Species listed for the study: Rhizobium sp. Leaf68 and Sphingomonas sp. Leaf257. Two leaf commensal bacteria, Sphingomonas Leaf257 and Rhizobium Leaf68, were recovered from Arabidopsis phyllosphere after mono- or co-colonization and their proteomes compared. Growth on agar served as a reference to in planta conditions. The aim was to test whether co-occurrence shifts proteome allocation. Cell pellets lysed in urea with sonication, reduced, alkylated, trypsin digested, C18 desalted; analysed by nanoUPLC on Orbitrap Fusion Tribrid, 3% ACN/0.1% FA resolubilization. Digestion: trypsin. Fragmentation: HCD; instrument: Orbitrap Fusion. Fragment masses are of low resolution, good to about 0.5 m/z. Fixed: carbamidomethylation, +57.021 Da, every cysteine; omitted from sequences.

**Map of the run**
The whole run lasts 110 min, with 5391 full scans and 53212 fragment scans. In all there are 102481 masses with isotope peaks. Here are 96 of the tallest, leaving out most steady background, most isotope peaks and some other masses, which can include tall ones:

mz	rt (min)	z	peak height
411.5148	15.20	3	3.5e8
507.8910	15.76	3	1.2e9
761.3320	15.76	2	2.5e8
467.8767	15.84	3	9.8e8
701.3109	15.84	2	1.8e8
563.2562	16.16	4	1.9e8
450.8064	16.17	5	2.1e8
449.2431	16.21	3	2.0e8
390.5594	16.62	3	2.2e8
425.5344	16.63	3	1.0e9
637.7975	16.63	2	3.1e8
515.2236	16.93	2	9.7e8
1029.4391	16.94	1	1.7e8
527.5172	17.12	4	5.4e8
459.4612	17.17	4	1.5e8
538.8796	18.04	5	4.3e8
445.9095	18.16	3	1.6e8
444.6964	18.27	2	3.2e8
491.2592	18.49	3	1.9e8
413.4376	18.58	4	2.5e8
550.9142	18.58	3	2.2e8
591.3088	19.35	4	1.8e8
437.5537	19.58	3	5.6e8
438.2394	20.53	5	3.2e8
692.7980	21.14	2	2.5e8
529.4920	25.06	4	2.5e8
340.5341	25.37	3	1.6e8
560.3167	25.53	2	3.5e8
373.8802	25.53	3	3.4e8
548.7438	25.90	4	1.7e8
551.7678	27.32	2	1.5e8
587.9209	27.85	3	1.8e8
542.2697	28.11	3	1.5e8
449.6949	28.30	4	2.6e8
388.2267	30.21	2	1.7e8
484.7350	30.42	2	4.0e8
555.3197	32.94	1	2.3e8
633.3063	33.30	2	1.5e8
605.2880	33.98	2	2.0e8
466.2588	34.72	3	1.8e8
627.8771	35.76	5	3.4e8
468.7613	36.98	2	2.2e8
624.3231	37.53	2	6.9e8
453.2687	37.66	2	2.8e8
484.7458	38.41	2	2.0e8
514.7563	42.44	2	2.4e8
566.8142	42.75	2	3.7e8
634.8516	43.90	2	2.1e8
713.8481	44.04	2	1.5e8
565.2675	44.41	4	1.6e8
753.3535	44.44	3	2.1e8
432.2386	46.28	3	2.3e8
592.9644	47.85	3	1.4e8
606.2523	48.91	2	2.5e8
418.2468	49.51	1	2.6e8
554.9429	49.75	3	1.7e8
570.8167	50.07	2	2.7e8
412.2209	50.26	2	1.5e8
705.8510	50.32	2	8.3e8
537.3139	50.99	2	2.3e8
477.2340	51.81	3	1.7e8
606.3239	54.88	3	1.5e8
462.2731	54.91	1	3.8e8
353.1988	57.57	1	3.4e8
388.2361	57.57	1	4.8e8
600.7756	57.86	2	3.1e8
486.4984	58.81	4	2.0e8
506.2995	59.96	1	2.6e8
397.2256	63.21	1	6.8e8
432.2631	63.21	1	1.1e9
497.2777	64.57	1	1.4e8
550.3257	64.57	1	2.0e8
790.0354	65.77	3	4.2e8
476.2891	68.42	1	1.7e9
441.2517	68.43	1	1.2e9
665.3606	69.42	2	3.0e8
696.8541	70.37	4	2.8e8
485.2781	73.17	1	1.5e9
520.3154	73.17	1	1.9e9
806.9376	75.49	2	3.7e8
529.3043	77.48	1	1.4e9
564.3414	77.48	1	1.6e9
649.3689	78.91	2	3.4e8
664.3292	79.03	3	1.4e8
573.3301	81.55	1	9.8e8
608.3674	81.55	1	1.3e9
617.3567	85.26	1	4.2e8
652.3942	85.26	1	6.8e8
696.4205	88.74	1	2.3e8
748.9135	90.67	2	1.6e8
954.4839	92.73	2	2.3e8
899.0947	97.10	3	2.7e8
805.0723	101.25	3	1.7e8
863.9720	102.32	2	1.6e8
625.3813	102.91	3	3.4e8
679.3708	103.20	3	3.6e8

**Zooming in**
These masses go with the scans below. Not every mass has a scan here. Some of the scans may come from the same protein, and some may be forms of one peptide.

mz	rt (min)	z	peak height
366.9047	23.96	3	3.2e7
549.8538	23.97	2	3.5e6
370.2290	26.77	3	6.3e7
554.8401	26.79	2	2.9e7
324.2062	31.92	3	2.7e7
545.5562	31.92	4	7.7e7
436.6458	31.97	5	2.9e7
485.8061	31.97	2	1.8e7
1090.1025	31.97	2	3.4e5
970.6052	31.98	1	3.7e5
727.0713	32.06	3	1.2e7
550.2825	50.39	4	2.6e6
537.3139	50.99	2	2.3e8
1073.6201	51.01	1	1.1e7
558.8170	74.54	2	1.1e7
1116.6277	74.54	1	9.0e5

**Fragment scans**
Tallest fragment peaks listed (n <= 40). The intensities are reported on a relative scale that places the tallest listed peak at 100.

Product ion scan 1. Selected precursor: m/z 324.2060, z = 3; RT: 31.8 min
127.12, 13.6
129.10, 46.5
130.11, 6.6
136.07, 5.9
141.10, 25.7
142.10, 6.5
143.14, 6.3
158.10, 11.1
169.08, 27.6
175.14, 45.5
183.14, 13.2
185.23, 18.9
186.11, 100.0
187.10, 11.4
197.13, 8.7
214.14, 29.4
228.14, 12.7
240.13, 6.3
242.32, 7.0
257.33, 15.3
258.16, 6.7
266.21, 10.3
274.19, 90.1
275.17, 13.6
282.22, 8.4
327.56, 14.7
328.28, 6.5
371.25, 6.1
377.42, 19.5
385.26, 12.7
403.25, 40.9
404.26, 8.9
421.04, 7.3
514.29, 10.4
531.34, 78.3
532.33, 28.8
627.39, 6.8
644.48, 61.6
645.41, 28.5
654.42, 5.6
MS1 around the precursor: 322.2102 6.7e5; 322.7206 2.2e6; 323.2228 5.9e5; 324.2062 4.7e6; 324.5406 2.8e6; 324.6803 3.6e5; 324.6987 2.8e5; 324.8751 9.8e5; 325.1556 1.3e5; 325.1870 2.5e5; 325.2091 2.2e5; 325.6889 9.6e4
Best candidate: INVIKEVR
Match confidence: 99%
Source protein: Large ribosomal subunit protein bL12 (rplL, A0A147J0E5, Sphingomonas sanguinis)
Peak annotations:
m/z 158.10: y1-NH3
m/z 175.14: y1
m/z 228.14: b2
m/z 257.33: y4-H2O²⁺
m/z 266.21: y4²⁺
m/z 274.19: y2
m/z 385.26: y3-H2O
m/z 403.25: y3
m/z 404.26: y3 isotope
m/z 514.29: y4-NH3
m/z 531.34: y4
m/z 532.33: y4 isotope
m/z 627.39: y5-NH3
m/z 644.48: y5
m/z 645.41: y5 isotope

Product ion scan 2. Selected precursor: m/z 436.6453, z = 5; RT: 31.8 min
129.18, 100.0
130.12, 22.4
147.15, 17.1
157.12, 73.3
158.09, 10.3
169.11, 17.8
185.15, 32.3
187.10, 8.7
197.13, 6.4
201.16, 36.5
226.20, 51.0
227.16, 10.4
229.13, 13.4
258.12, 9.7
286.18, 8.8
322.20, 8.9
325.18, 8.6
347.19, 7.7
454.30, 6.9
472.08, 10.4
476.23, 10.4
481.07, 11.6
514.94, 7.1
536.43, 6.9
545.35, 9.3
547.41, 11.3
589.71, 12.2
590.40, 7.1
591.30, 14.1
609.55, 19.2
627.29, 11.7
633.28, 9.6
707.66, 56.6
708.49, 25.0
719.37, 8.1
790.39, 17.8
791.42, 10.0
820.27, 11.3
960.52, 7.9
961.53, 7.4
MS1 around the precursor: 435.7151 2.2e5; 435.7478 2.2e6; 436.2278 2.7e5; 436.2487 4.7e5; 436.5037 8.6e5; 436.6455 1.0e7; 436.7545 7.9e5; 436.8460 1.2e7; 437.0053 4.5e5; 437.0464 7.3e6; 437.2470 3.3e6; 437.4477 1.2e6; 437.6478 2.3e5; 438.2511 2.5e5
Best candidate: ALVEGAPKPVKEGIAKDEAEK
Match confidence: 99%
Source protein: Large ribosomal subunit protein bL12 (rplL, A0A147J0E5, Sphingomonas sanguinis)
Peak annotations:
m/z 129.18: y1-H2O
m/z 147.15: y1
m/z 157.12: a2
m/z 185.15: b2
m/z 258.12: y2-H2O
m/z 347.19: y3
m/z 476.23: y4
m/z 514.94: y14³⁺
m/z 536.43: y10-H2O²⁺
m/z 545.35: y10²⁺
m/z 589.71: y17³⁺
m/z 591.30: y5
m/z 609.55: y11²⁺
m/z 707.66: y13²⁺
m/z 719.37: y6
m/z 790.39: y7
m/z 791.42: y7 isotope
m/z 820.27: y15²⁺
m/z 960.52: y9

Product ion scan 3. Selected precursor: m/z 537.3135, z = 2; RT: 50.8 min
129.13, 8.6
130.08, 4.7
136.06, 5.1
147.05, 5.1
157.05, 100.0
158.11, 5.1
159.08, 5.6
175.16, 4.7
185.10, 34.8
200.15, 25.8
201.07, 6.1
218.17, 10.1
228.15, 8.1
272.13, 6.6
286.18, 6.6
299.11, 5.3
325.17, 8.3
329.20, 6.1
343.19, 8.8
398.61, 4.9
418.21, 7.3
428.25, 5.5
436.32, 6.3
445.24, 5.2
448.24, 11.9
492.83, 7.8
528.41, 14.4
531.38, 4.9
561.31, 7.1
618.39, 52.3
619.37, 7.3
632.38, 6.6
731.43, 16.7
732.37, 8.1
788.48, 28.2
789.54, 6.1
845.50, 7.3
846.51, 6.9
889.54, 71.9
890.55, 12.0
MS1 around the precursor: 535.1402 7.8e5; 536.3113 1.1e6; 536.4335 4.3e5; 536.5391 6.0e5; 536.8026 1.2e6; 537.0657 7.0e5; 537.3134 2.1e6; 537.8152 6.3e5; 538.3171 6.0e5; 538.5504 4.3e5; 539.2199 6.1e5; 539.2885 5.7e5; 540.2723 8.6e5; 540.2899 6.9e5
Best candidate: AITGLGLTEAK
Match confidence: 99%
Source protein: Large ribosomal subunit protein bL12 (rplL, A0A147J0E5, Sphingomonas sanguinis)
Peak annotations:
m/z 129.13: y1-H2O
m/z 147.05: y1
m/z 157.05: a2
m/z 185.10: b2
m/z 200.15: y2-H2O
m/z 218.17: y2
m/z 286.18: b3
m/z 325.17: b4-H2O
m/z 329.20: y3-H2O
m/z 343.19: b4
m/z 428.25: a5
m/z 445.24: y9²⁺
m/z 448.24: y4
m/z 492.83: y10-H2O²⁺
m/z 528.41: parent-H2O²⁺
m/z 561.31: y5
m/z 618.39: y6
m/z 619.37: y6 isotope
m/z 731.43: y7
m/z 732.37: y7 isotope
m/z 788.48: y8
m/z 789.54: y8 isotope
m/z 889.54: y9
m/z 890.55: y9 isotope

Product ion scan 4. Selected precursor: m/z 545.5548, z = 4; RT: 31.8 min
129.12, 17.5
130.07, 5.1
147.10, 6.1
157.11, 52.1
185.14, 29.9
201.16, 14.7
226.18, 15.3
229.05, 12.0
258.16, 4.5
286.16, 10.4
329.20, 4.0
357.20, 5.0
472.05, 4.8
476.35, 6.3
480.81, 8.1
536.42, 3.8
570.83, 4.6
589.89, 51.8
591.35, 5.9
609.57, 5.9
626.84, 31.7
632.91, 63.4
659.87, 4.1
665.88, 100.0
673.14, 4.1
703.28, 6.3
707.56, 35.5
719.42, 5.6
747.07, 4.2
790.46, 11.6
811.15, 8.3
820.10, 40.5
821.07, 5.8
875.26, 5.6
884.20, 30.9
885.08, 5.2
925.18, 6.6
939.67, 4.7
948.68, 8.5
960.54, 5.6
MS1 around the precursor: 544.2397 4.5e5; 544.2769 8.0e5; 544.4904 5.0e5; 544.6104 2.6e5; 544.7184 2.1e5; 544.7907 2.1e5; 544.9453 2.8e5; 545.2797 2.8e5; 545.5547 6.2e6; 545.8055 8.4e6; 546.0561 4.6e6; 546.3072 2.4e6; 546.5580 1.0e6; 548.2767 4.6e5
The same neutral mass as scan 2, at another charge and at about the same time. Shared peaks include scan 2's y5, y6, y7, y9, y11²⁺, y13²⁺, y15²⁺ and y17³⁺.
Best candidate: ALVEGAPKPVKEGIAKDEAEK
Match confidence: 99%
Source protein: Large ribosomal subunit protein bL12 (rplL, A0A147J0E5, Sphingomonas sanguinis)
Peak annotations:
m/z 129.12: y1-H2O
m/z 147.10: y1
m/z 157.11: a2
m/z 185.14: b2
m/z 258.16: y2-H2O
m/z 329.20: y3-H2O
m/z 476.35: y4
m/z 480.81: y9²⁺
m/z 536.42: y10-H2O²⁺
m/z 589.89: y17³⁺
m/z 591.35: y5
m/z 609.57: y11²⁺
m/z 632.91: y18³⁺
m/z 665.88: y19³⁺
m/z 707.56: y13²⁺
m/z 719.42: y6
m/z 790.46: y7
m/z 811.15: y15-H2O²⁺
m/z 820.10: y15²⁺
m/z 884.20: y17²⁺
m/z 939.67: y18-H2O²⁺
m/z 948.68: y18²⁺
m/z 960.54: y9

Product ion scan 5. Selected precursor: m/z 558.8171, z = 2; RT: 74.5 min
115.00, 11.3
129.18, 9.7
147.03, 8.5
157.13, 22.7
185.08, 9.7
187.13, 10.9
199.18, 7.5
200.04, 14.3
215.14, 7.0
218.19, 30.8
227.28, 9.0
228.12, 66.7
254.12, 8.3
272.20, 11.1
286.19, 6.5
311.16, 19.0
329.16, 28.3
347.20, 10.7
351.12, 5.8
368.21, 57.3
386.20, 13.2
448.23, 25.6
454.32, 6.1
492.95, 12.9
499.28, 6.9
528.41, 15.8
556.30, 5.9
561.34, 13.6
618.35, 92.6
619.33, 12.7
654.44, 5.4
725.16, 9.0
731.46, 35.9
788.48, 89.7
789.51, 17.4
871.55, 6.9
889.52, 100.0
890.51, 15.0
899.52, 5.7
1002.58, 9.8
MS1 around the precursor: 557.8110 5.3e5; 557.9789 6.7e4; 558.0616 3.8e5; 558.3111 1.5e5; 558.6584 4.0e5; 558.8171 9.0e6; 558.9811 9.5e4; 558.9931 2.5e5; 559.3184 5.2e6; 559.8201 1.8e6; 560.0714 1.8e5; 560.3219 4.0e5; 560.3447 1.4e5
Relative to scan 3, this peptide measures about 43.01 Da heavier. Shared peaks include scan 3's y1, y2, y4, y5, y6, y7, y8 and y9. Shifted by that mass: scan 3's b2 to 228.12, b3 to 329.16, b4 to 386.20.
Best candidate: (carb)-AITGLGLTEAK
Match confidence: 90%
Source protein: Large ribosomal subunit protein bL12 (rplL, A0A147J0E5, Sphingomonas sanguinis)
Peak annotations:
m/z 115.00: b1
m/z 129.18: y1-H2O
m/z 147.03: y1
m/z 200.04: a2 or y2-H2O
m/z 218.19: y2
m/z 228.12: b2
m/z 272.20: y5-H2O²⁺
m/z 311.16: b3-H2O
m/z 329.16: b3
m/z 347.20: y3
m/z 368.21: b4-H2O
m/z 386.20: b4
m/z 448.23: y4
m/z 492.95: y10-H2O²⁺
m/z 499.28: b5
m/z 556.30: b6
m/z 561.34: y5
m/z 618.35: y6
m/z 619.33: y6 isotope
m/z 731.46: y7
m/z 788.48: y8
m/z 789.51: y8 isotope
m/z 889.52: y9
m/z 890.51: y9 isotope
m/z 899.52: b9
m/z 1002.58: y10

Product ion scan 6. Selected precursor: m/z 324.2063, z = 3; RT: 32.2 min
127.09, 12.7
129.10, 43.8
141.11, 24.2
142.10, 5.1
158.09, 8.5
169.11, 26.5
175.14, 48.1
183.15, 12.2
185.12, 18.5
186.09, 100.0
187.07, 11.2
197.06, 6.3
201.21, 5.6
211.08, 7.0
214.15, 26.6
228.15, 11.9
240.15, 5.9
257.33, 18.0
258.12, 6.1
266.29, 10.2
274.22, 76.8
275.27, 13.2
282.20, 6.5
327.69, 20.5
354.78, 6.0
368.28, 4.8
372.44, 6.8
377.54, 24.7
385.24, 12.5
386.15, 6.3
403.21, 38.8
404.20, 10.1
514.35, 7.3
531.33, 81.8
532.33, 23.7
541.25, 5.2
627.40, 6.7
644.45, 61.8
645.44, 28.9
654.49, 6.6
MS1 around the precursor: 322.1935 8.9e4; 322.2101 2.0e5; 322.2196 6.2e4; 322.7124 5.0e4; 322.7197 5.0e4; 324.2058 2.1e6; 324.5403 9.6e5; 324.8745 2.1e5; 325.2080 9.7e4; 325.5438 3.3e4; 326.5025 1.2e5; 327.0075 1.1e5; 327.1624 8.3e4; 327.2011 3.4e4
Same precursor as scan 1 and at about the same time. The peaks in common include that scan's b2, y1, y2, y3, y4, y4²⁺ and y5.
Best candidate: INVIKEVR
Match confidence: 99%
Source protein: Large ribosomal subunit protein bL12 (rplL, A0A147J0E5, Sphingomonas sanguinis)
Peak annotations:
m/z 158.09: y1-NH3
m/z 175.14: y1
m/z 211.08: b2-NH3
m/z 228.15: b2
m/z 266.29: y4²⁺
m/z 274.22: y2
m/z 372.44: y6²⁺
m/z 385.24: y3-H2O
m/z 403.21: y3
m/z 404.20: y3 isotope
m/z 514.35: y4-NH3
m/z 531.33: y4
m/z 532.33: y4 isotope
m/z 627.40: y5-NH3
m/z 644.45: y5
m/z 645.44: y5 isotope

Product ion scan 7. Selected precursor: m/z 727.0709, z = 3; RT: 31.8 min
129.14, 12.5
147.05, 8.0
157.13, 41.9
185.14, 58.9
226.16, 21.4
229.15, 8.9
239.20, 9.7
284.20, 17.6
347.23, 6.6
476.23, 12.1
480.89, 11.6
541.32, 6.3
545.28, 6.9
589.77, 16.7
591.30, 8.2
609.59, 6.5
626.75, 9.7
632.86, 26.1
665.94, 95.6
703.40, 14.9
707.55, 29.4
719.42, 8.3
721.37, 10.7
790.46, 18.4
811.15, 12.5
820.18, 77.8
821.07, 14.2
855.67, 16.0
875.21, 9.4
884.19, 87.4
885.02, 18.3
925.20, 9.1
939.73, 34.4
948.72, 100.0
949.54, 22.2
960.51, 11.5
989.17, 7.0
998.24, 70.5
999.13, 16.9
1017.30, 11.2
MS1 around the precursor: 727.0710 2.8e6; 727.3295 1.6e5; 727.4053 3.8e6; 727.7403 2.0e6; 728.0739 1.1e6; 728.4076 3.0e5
Same neutral mass as scan 2, at another charge and at about the same time. Recurring here: scan 2's y6, y7, y9, y10²⁺, y11²⁺, y13²⁺, y15²⁺ and y17³⁺.
Best candidate: ALVEGAPKPVKEGIAKDEAEK
Match confidence: 99%
Source protein: Large ribosomal subunit protein bL12 (rplL, A0A147J0E5, Sphingomonas sanguinis)
Peak annotations:
m/z 129.14: y1-H2O
m/z 147.05: y1
m/z 157.13: a2
m/z 185.14: b2
m/z 284.20: b3
m/z 347.23: y3
m/z 476.23: y4
m/z 480.89: y9²⁺
m/z 541.32: b6
m/z 545.28: y10²⁺
m/z 589.77: y17³⁺
m/z 591.30: y5
m/z 609.59: y11²⁺
m/z 632.86: y18³⁺
m/z 665.94: y19³⁺
m/z 703.40: y20³⁺
m/z 707.55: y13²⁺
m/z 719.42: y6
m/z 721.37: parent-H2O³⁺
m/z 790.46: y7
m/z 811.15: y15-H2O²⁺
m/z 820.18: y15²⁺
m/z 855.67: y16²⁺
m/z 875.21: y17-H2O²⁺
m/z 884.19: y17²⁺
m/z 939.73: y18-H2O²⁺
m/z 948.72: y18²⁺
m/z 960.51: y9
m/z 989.17: y19-H2O²⁺
m/z 998.24: y19²⁺
m/z 1017.30: b20²⁺

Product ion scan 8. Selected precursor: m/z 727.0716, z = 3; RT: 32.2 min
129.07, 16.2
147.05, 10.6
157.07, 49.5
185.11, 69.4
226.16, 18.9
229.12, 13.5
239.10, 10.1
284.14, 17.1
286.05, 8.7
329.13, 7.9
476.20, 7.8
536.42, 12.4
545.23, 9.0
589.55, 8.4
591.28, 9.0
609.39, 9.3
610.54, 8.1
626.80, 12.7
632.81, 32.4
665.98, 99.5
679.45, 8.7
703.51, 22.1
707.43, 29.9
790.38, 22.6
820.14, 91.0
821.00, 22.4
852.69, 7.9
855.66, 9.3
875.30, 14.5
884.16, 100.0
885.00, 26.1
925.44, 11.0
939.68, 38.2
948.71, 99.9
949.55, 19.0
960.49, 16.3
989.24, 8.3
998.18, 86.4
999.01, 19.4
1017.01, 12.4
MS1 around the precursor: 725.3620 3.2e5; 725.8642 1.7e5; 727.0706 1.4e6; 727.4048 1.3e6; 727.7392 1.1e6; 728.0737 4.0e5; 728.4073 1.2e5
Same precursor as scan 7 and at about the same time. Shared peaks include scan 7's y15²⁺, y16²⁺, y17²⁺, y18²⁺, y18³⁺, y19²⁺, y19³⁺ and y20³⁺.
Best candidate: ALVEGAPKPVKEGIAKDEAEK
Match confidence: 99%
Source protein: Large ribosomal subunit protein bL12 (rplL, A0A147J0E5, Sphingomonas sanguinis)
Peak annotations:
m/z 129.07: y1-H2O
m/z 147.05: y1
m/z 157.07: a2
m/z 185.11: b2
m/z 284.14: b3
m/z 329.13: y3-H2O
m/z 476.20: y4
m/z 536.42: y10-H2O²⁺
m/z 545.23: y10²⁺
m/z 591.28: y5
m/z 609.39: y11²⁺
m/z 632.81: y18³⁺
m/z 665.98: y19³⁺
m/z 703.51: y20³⁺
m/z 707.43: y13²⁺
m/z 790.38: y7
m/z 820.14: y15²⁺
m/z 852.69: b17²⁺
m/z 855.66: y16²⁺
m/z 884.16: y17²⁺
m/z 939.68: y18-H2O²⁺
m/z 948.71: y18²⁺
m/z 960.49: y9
m/z 989.24: y19-H2O²⁺
m/z 998.18: y19²⁺
m/z 1017.01: b20²⁺

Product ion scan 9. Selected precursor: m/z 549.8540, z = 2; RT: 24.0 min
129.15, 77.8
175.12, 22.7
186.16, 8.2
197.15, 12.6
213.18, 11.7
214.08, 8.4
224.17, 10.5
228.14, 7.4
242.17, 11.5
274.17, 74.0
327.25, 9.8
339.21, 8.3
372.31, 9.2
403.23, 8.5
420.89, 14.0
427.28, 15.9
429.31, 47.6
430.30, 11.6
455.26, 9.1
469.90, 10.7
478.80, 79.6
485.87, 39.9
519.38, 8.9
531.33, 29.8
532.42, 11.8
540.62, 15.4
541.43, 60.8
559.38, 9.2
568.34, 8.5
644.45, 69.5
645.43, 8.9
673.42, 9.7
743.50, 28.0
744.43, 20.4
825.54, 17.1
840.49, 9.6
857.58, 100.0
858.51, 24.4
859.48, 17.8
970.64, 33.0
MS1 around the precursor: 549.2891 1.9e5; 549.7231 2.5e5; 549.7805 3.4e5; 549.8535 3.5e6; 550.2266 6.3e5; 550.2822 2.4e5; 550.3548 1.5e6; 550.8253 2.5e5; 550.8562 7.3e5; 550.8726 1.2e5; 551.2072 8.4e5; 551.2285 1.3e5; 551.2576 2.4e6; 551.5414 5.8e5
Relative to scan 6, the neutral mass is about 128.10 Da heavier. Recurring here: that scan's y1, y2, y3, y4, y5 and y6²⁺.
Best candidate: KINVIKEVR
Match confidence: 99%
Source protein: Large ribosomal subunit protein bL12 (rplL, A0A147J0E5, Sphingomonas sanguinis)
Peak annotations:
m/z 175.12: y1
m/z 224.17: b2-H2O
m/z 228.14: b4²⁺
m/z 242.17: b2
m/z 274.17: y2
m/z 339.21: b3-NH3
m/z 372.31: y6²⁺
m/z 403.23: y3
m/z 427.28: a4
m/z 429.31: y7²⁺
m/z 455.26: b4
m/z 485.87: y8²⁺
m/z 531.33: y4
m/z 532.42: y4 isotope
m/z 568.34: b5
m/z 644.45: y5
m/z 645.43: y5 isotope
m/z 743.50: y6
m/z 825.54: b7
m/z 840.49: y7-NH3
m/z 857.58: y7
m/z 858.51: y7 isotope
m/z 970.64: y8

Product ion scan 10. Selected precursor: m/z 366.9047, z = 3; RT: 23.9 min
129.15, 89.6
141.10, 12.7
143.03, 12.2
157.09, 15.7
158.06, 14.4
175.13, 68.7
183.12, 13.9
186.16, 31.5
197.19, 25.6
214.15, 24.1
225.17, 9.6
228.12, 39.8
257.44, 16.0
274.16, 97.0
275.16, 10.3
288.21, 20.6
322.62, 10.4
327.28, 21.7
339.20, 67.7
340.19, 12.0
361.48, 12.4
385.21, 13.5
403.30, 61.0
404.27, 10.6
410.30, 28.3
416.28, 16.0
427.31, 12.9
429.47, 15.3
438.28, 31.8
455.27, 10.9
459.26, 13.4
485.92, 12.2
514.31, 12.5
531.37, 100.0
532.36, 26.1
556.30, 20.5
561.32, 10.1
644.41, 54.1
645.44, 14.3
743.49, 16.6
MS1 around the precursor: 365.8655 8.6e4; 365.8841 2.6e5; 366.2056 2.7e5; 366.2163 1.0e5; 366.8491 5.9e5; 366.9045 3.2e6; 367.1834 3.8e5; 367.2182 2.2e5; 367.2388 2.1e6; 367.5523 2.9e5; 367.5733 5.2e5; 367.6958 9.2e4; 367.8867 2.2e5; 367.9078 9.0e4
The same neutral mass as scan 9, in a different charge state and at about the same time. Recurring here: scan 9's y1, y2, y3, y4, y5, y6, y7²⁺ and y8²⁺.
Best candidate: KINVIKEVR
Match confidence: 99%
Source protein: Large ribosomal subunit protein bL12 (rplL, A0A147J0E5, Sphingomonas sanguinis)
Peak annotations:
m/z 157.09: y1-H2O
m/z 175.13: y1
m/z 214.15: a2
m/z 225.17: b2-NH3
m/z 228.12: b4²⁺
m/z 274.16: y2
m/z 322.62: y5²⁺
m/z 339.20: b3-NH3
m/z 385.21: y3-H2O
m/z 403.30: y3
m/z 404.27: y3 isotope
m/z 429.47: y7²⁺
m/z 455.27: b4
m/z 485.92: y8²⁺
m/z 514.31: y4-NH3
m/z 531.37: y4
m/z 532.36: y4 isotope
m/z 644.41: y5
m/z 645.44: y5 isotope
m/z 743.49: y6

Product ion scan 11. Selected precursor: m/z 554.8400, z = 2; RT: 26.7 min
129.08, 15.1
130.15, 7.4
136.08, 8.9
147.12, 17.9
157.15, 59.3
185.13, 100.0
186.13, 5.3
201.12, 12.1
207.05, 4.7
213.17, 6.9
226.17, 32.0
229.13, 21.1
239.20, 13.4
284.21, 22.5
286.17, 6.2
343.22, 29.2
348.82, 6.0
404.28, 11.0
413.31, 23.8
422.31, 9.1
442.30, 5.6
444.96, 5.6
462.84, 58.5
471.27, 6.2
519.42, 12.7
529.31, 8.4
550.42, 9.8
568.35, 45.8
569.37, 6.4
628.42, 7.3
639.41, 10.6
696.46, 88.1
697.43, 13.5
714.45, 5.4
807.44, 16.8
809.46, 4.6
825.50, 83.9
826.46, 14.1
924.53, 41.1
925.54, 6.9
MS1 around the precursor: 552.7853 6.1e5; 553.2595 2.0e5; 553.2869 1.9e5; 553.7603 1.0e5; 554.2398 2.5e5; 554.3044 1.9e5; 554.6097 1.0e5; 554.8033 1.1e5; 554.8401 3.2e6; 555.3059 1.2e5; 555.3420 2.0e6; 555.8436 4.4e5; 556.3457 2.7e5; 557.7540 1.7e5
Relative to scan 4, this peptide measures about 1070.52 Da lighter. Shared peaks include scan 4's b2 and y1. Moved by the same mass, divided by the ion's charge: that scan's y17²⁺ to 348.82 (y7²⁺ here).
Best candidate: ALVEGAPKPVK
Match confidence: 99%
Source protein: Large ribosomal subunit protein bL12 (rplL, A0A147J0E5, Sphingomonas sanguinis)
Peak annotations:
m/z 129.08: y1-H2O
m/z 147.12: y1
m/z 157.15: a2
m/z 185.13: b2
m/z 229.13: y2-NH3
m/z 284.21: b3
m/z 343.22: y3
m/z 348.82: y7²⁺
m/z 404.28: y8-H2O²⁺
m/z 413.31: b4
m/z 442.30: a5
m/z 462.84: y9²⁺
m/z 471.27: y4
m/z 519.42: y10²⁺
m/z 550.42: y5-H2O
m/z 568.35: y5
m/z 569.37: y5 isotope
m/z 639.41: y6
m/z 696.46: y7
m/z 697.43: y7 isotope
m/z 807.44: y8-H2O
m/z 825.50: y8
m/z 826.46: y8 isotope
m/z 924.53: y9
m/z 925.54: y9 isotope

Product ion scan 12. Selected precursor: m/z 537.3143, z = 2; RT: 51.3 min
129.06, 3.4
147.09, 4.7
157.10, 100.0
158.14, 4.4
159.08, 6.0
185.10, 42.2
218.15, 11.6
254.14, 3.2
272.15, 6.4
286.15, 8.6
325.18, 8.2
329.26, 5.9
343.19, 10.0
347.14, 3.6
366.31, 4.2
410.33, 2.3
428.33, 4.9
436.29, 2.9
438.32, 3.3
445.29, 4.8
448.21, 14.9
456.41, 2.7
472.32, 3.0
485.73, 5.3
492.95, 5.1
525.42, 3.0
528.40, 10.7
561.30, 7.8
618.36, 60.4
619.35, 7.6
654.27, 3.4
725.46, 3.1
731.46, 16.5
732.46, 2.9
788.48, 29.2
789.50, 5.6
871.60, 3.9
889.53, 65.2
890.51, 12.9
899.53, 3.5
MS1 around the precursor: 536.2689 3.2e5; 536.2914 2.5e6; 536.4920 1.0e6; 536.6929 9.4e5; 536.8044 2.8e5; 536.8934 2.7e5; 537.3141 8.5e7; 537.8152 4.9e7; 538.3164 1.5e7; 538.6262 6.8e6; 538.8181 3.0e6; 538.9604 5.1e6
The same precursor as scan 3 and at about the same time. Shared peaks include scan 3's y2, y4, y5, y6, y7, y8, y9 and y9²⁺.
Best candidate: AITGLGLTEAK
Match confidence: 99%
Source protein: Large ribosomal subunit protein bL12 (rplL, A0A147J0E5, Sphingomonas sanguinis)
Peak annotations:
m/z 129.06: y1-H2O
m/z 147.09: y1
m/z 157.10: a2
m/z 185.10: b2
m/z 218.15: y2
m/z 286.15: b3
m/z 325.18: b4-H2O
m/z 329.26: y3-H2O
m/z 343.19: b4
m/z 347.14: y3
m/z 366.31: y7²⁺
m/z 428.33: a5
m/z 438.32: b5-H2O
m/z 445.29: y9²⁺
m/z 448.21: y4
m/z 456.41: b5
m/z 528.40: parent-H2O²⁺
m/z 561.30: y5
m/z 618.36: y6
m/z 619.35: y6 isotope
m/z 731.46: y7
m/z 732.46: y7 isotope
m/z 788.48: y8
m/z 789.50: y8 isotope
m/z 871.60: y9-H2O
m/z 889.53: y9
m/z 890.51: y9 isotope
m/z 899.53: a10

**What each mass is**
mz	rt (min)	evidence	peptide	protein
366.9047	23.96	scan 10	KINVIKEVR	rplL
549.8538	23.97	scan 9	KINVIKEVR	rplL
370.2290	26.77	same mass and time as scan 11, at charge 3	ALVEGAPKPVK	rplL
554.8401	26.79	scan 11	ALVEGAPKPVK	rplL
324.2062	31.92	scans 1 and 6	INVIKEVR	rplL
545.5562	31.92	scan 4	ALVEGAPKPVKEGIAKDEAEK	rplL
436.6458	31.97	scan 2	ALVEGAPKPVKEGIAKDEAEK	rplL
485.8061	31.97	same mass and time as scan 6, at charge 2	INVIKEVR	rplL
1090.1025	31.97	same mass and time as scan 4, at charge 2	ALVEGAPKPVKEGIAKDEAEK	rplL
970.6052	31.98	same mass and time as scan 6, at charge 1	INVIKEVR	rplL
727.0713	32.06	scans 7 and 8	ALVEGAPKPVKEGIAKDEAEK	rplL
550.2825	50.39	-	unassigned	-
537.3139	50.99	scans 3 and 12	AITGLGLTEAK	rplL
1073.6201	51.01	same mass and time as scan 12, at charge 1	AITGLGLTEAK	rplL
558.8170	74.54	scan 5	(carb)-AITGLGLTEAK	rplL
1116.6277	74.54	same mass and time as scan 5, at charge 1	(carb)-AITGLGLTEAK	rplL

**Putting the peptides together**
- Scans 1, 2, 3, 4, 5, 6, 7, 8, 9, 10, 11 and 12: 5 peptides of Large ribosomal subunit protein bL12 (rplL, A0A147J0E5, Sphingomonas sanguinis). These scans cover residues 69-109 of its 124 residues.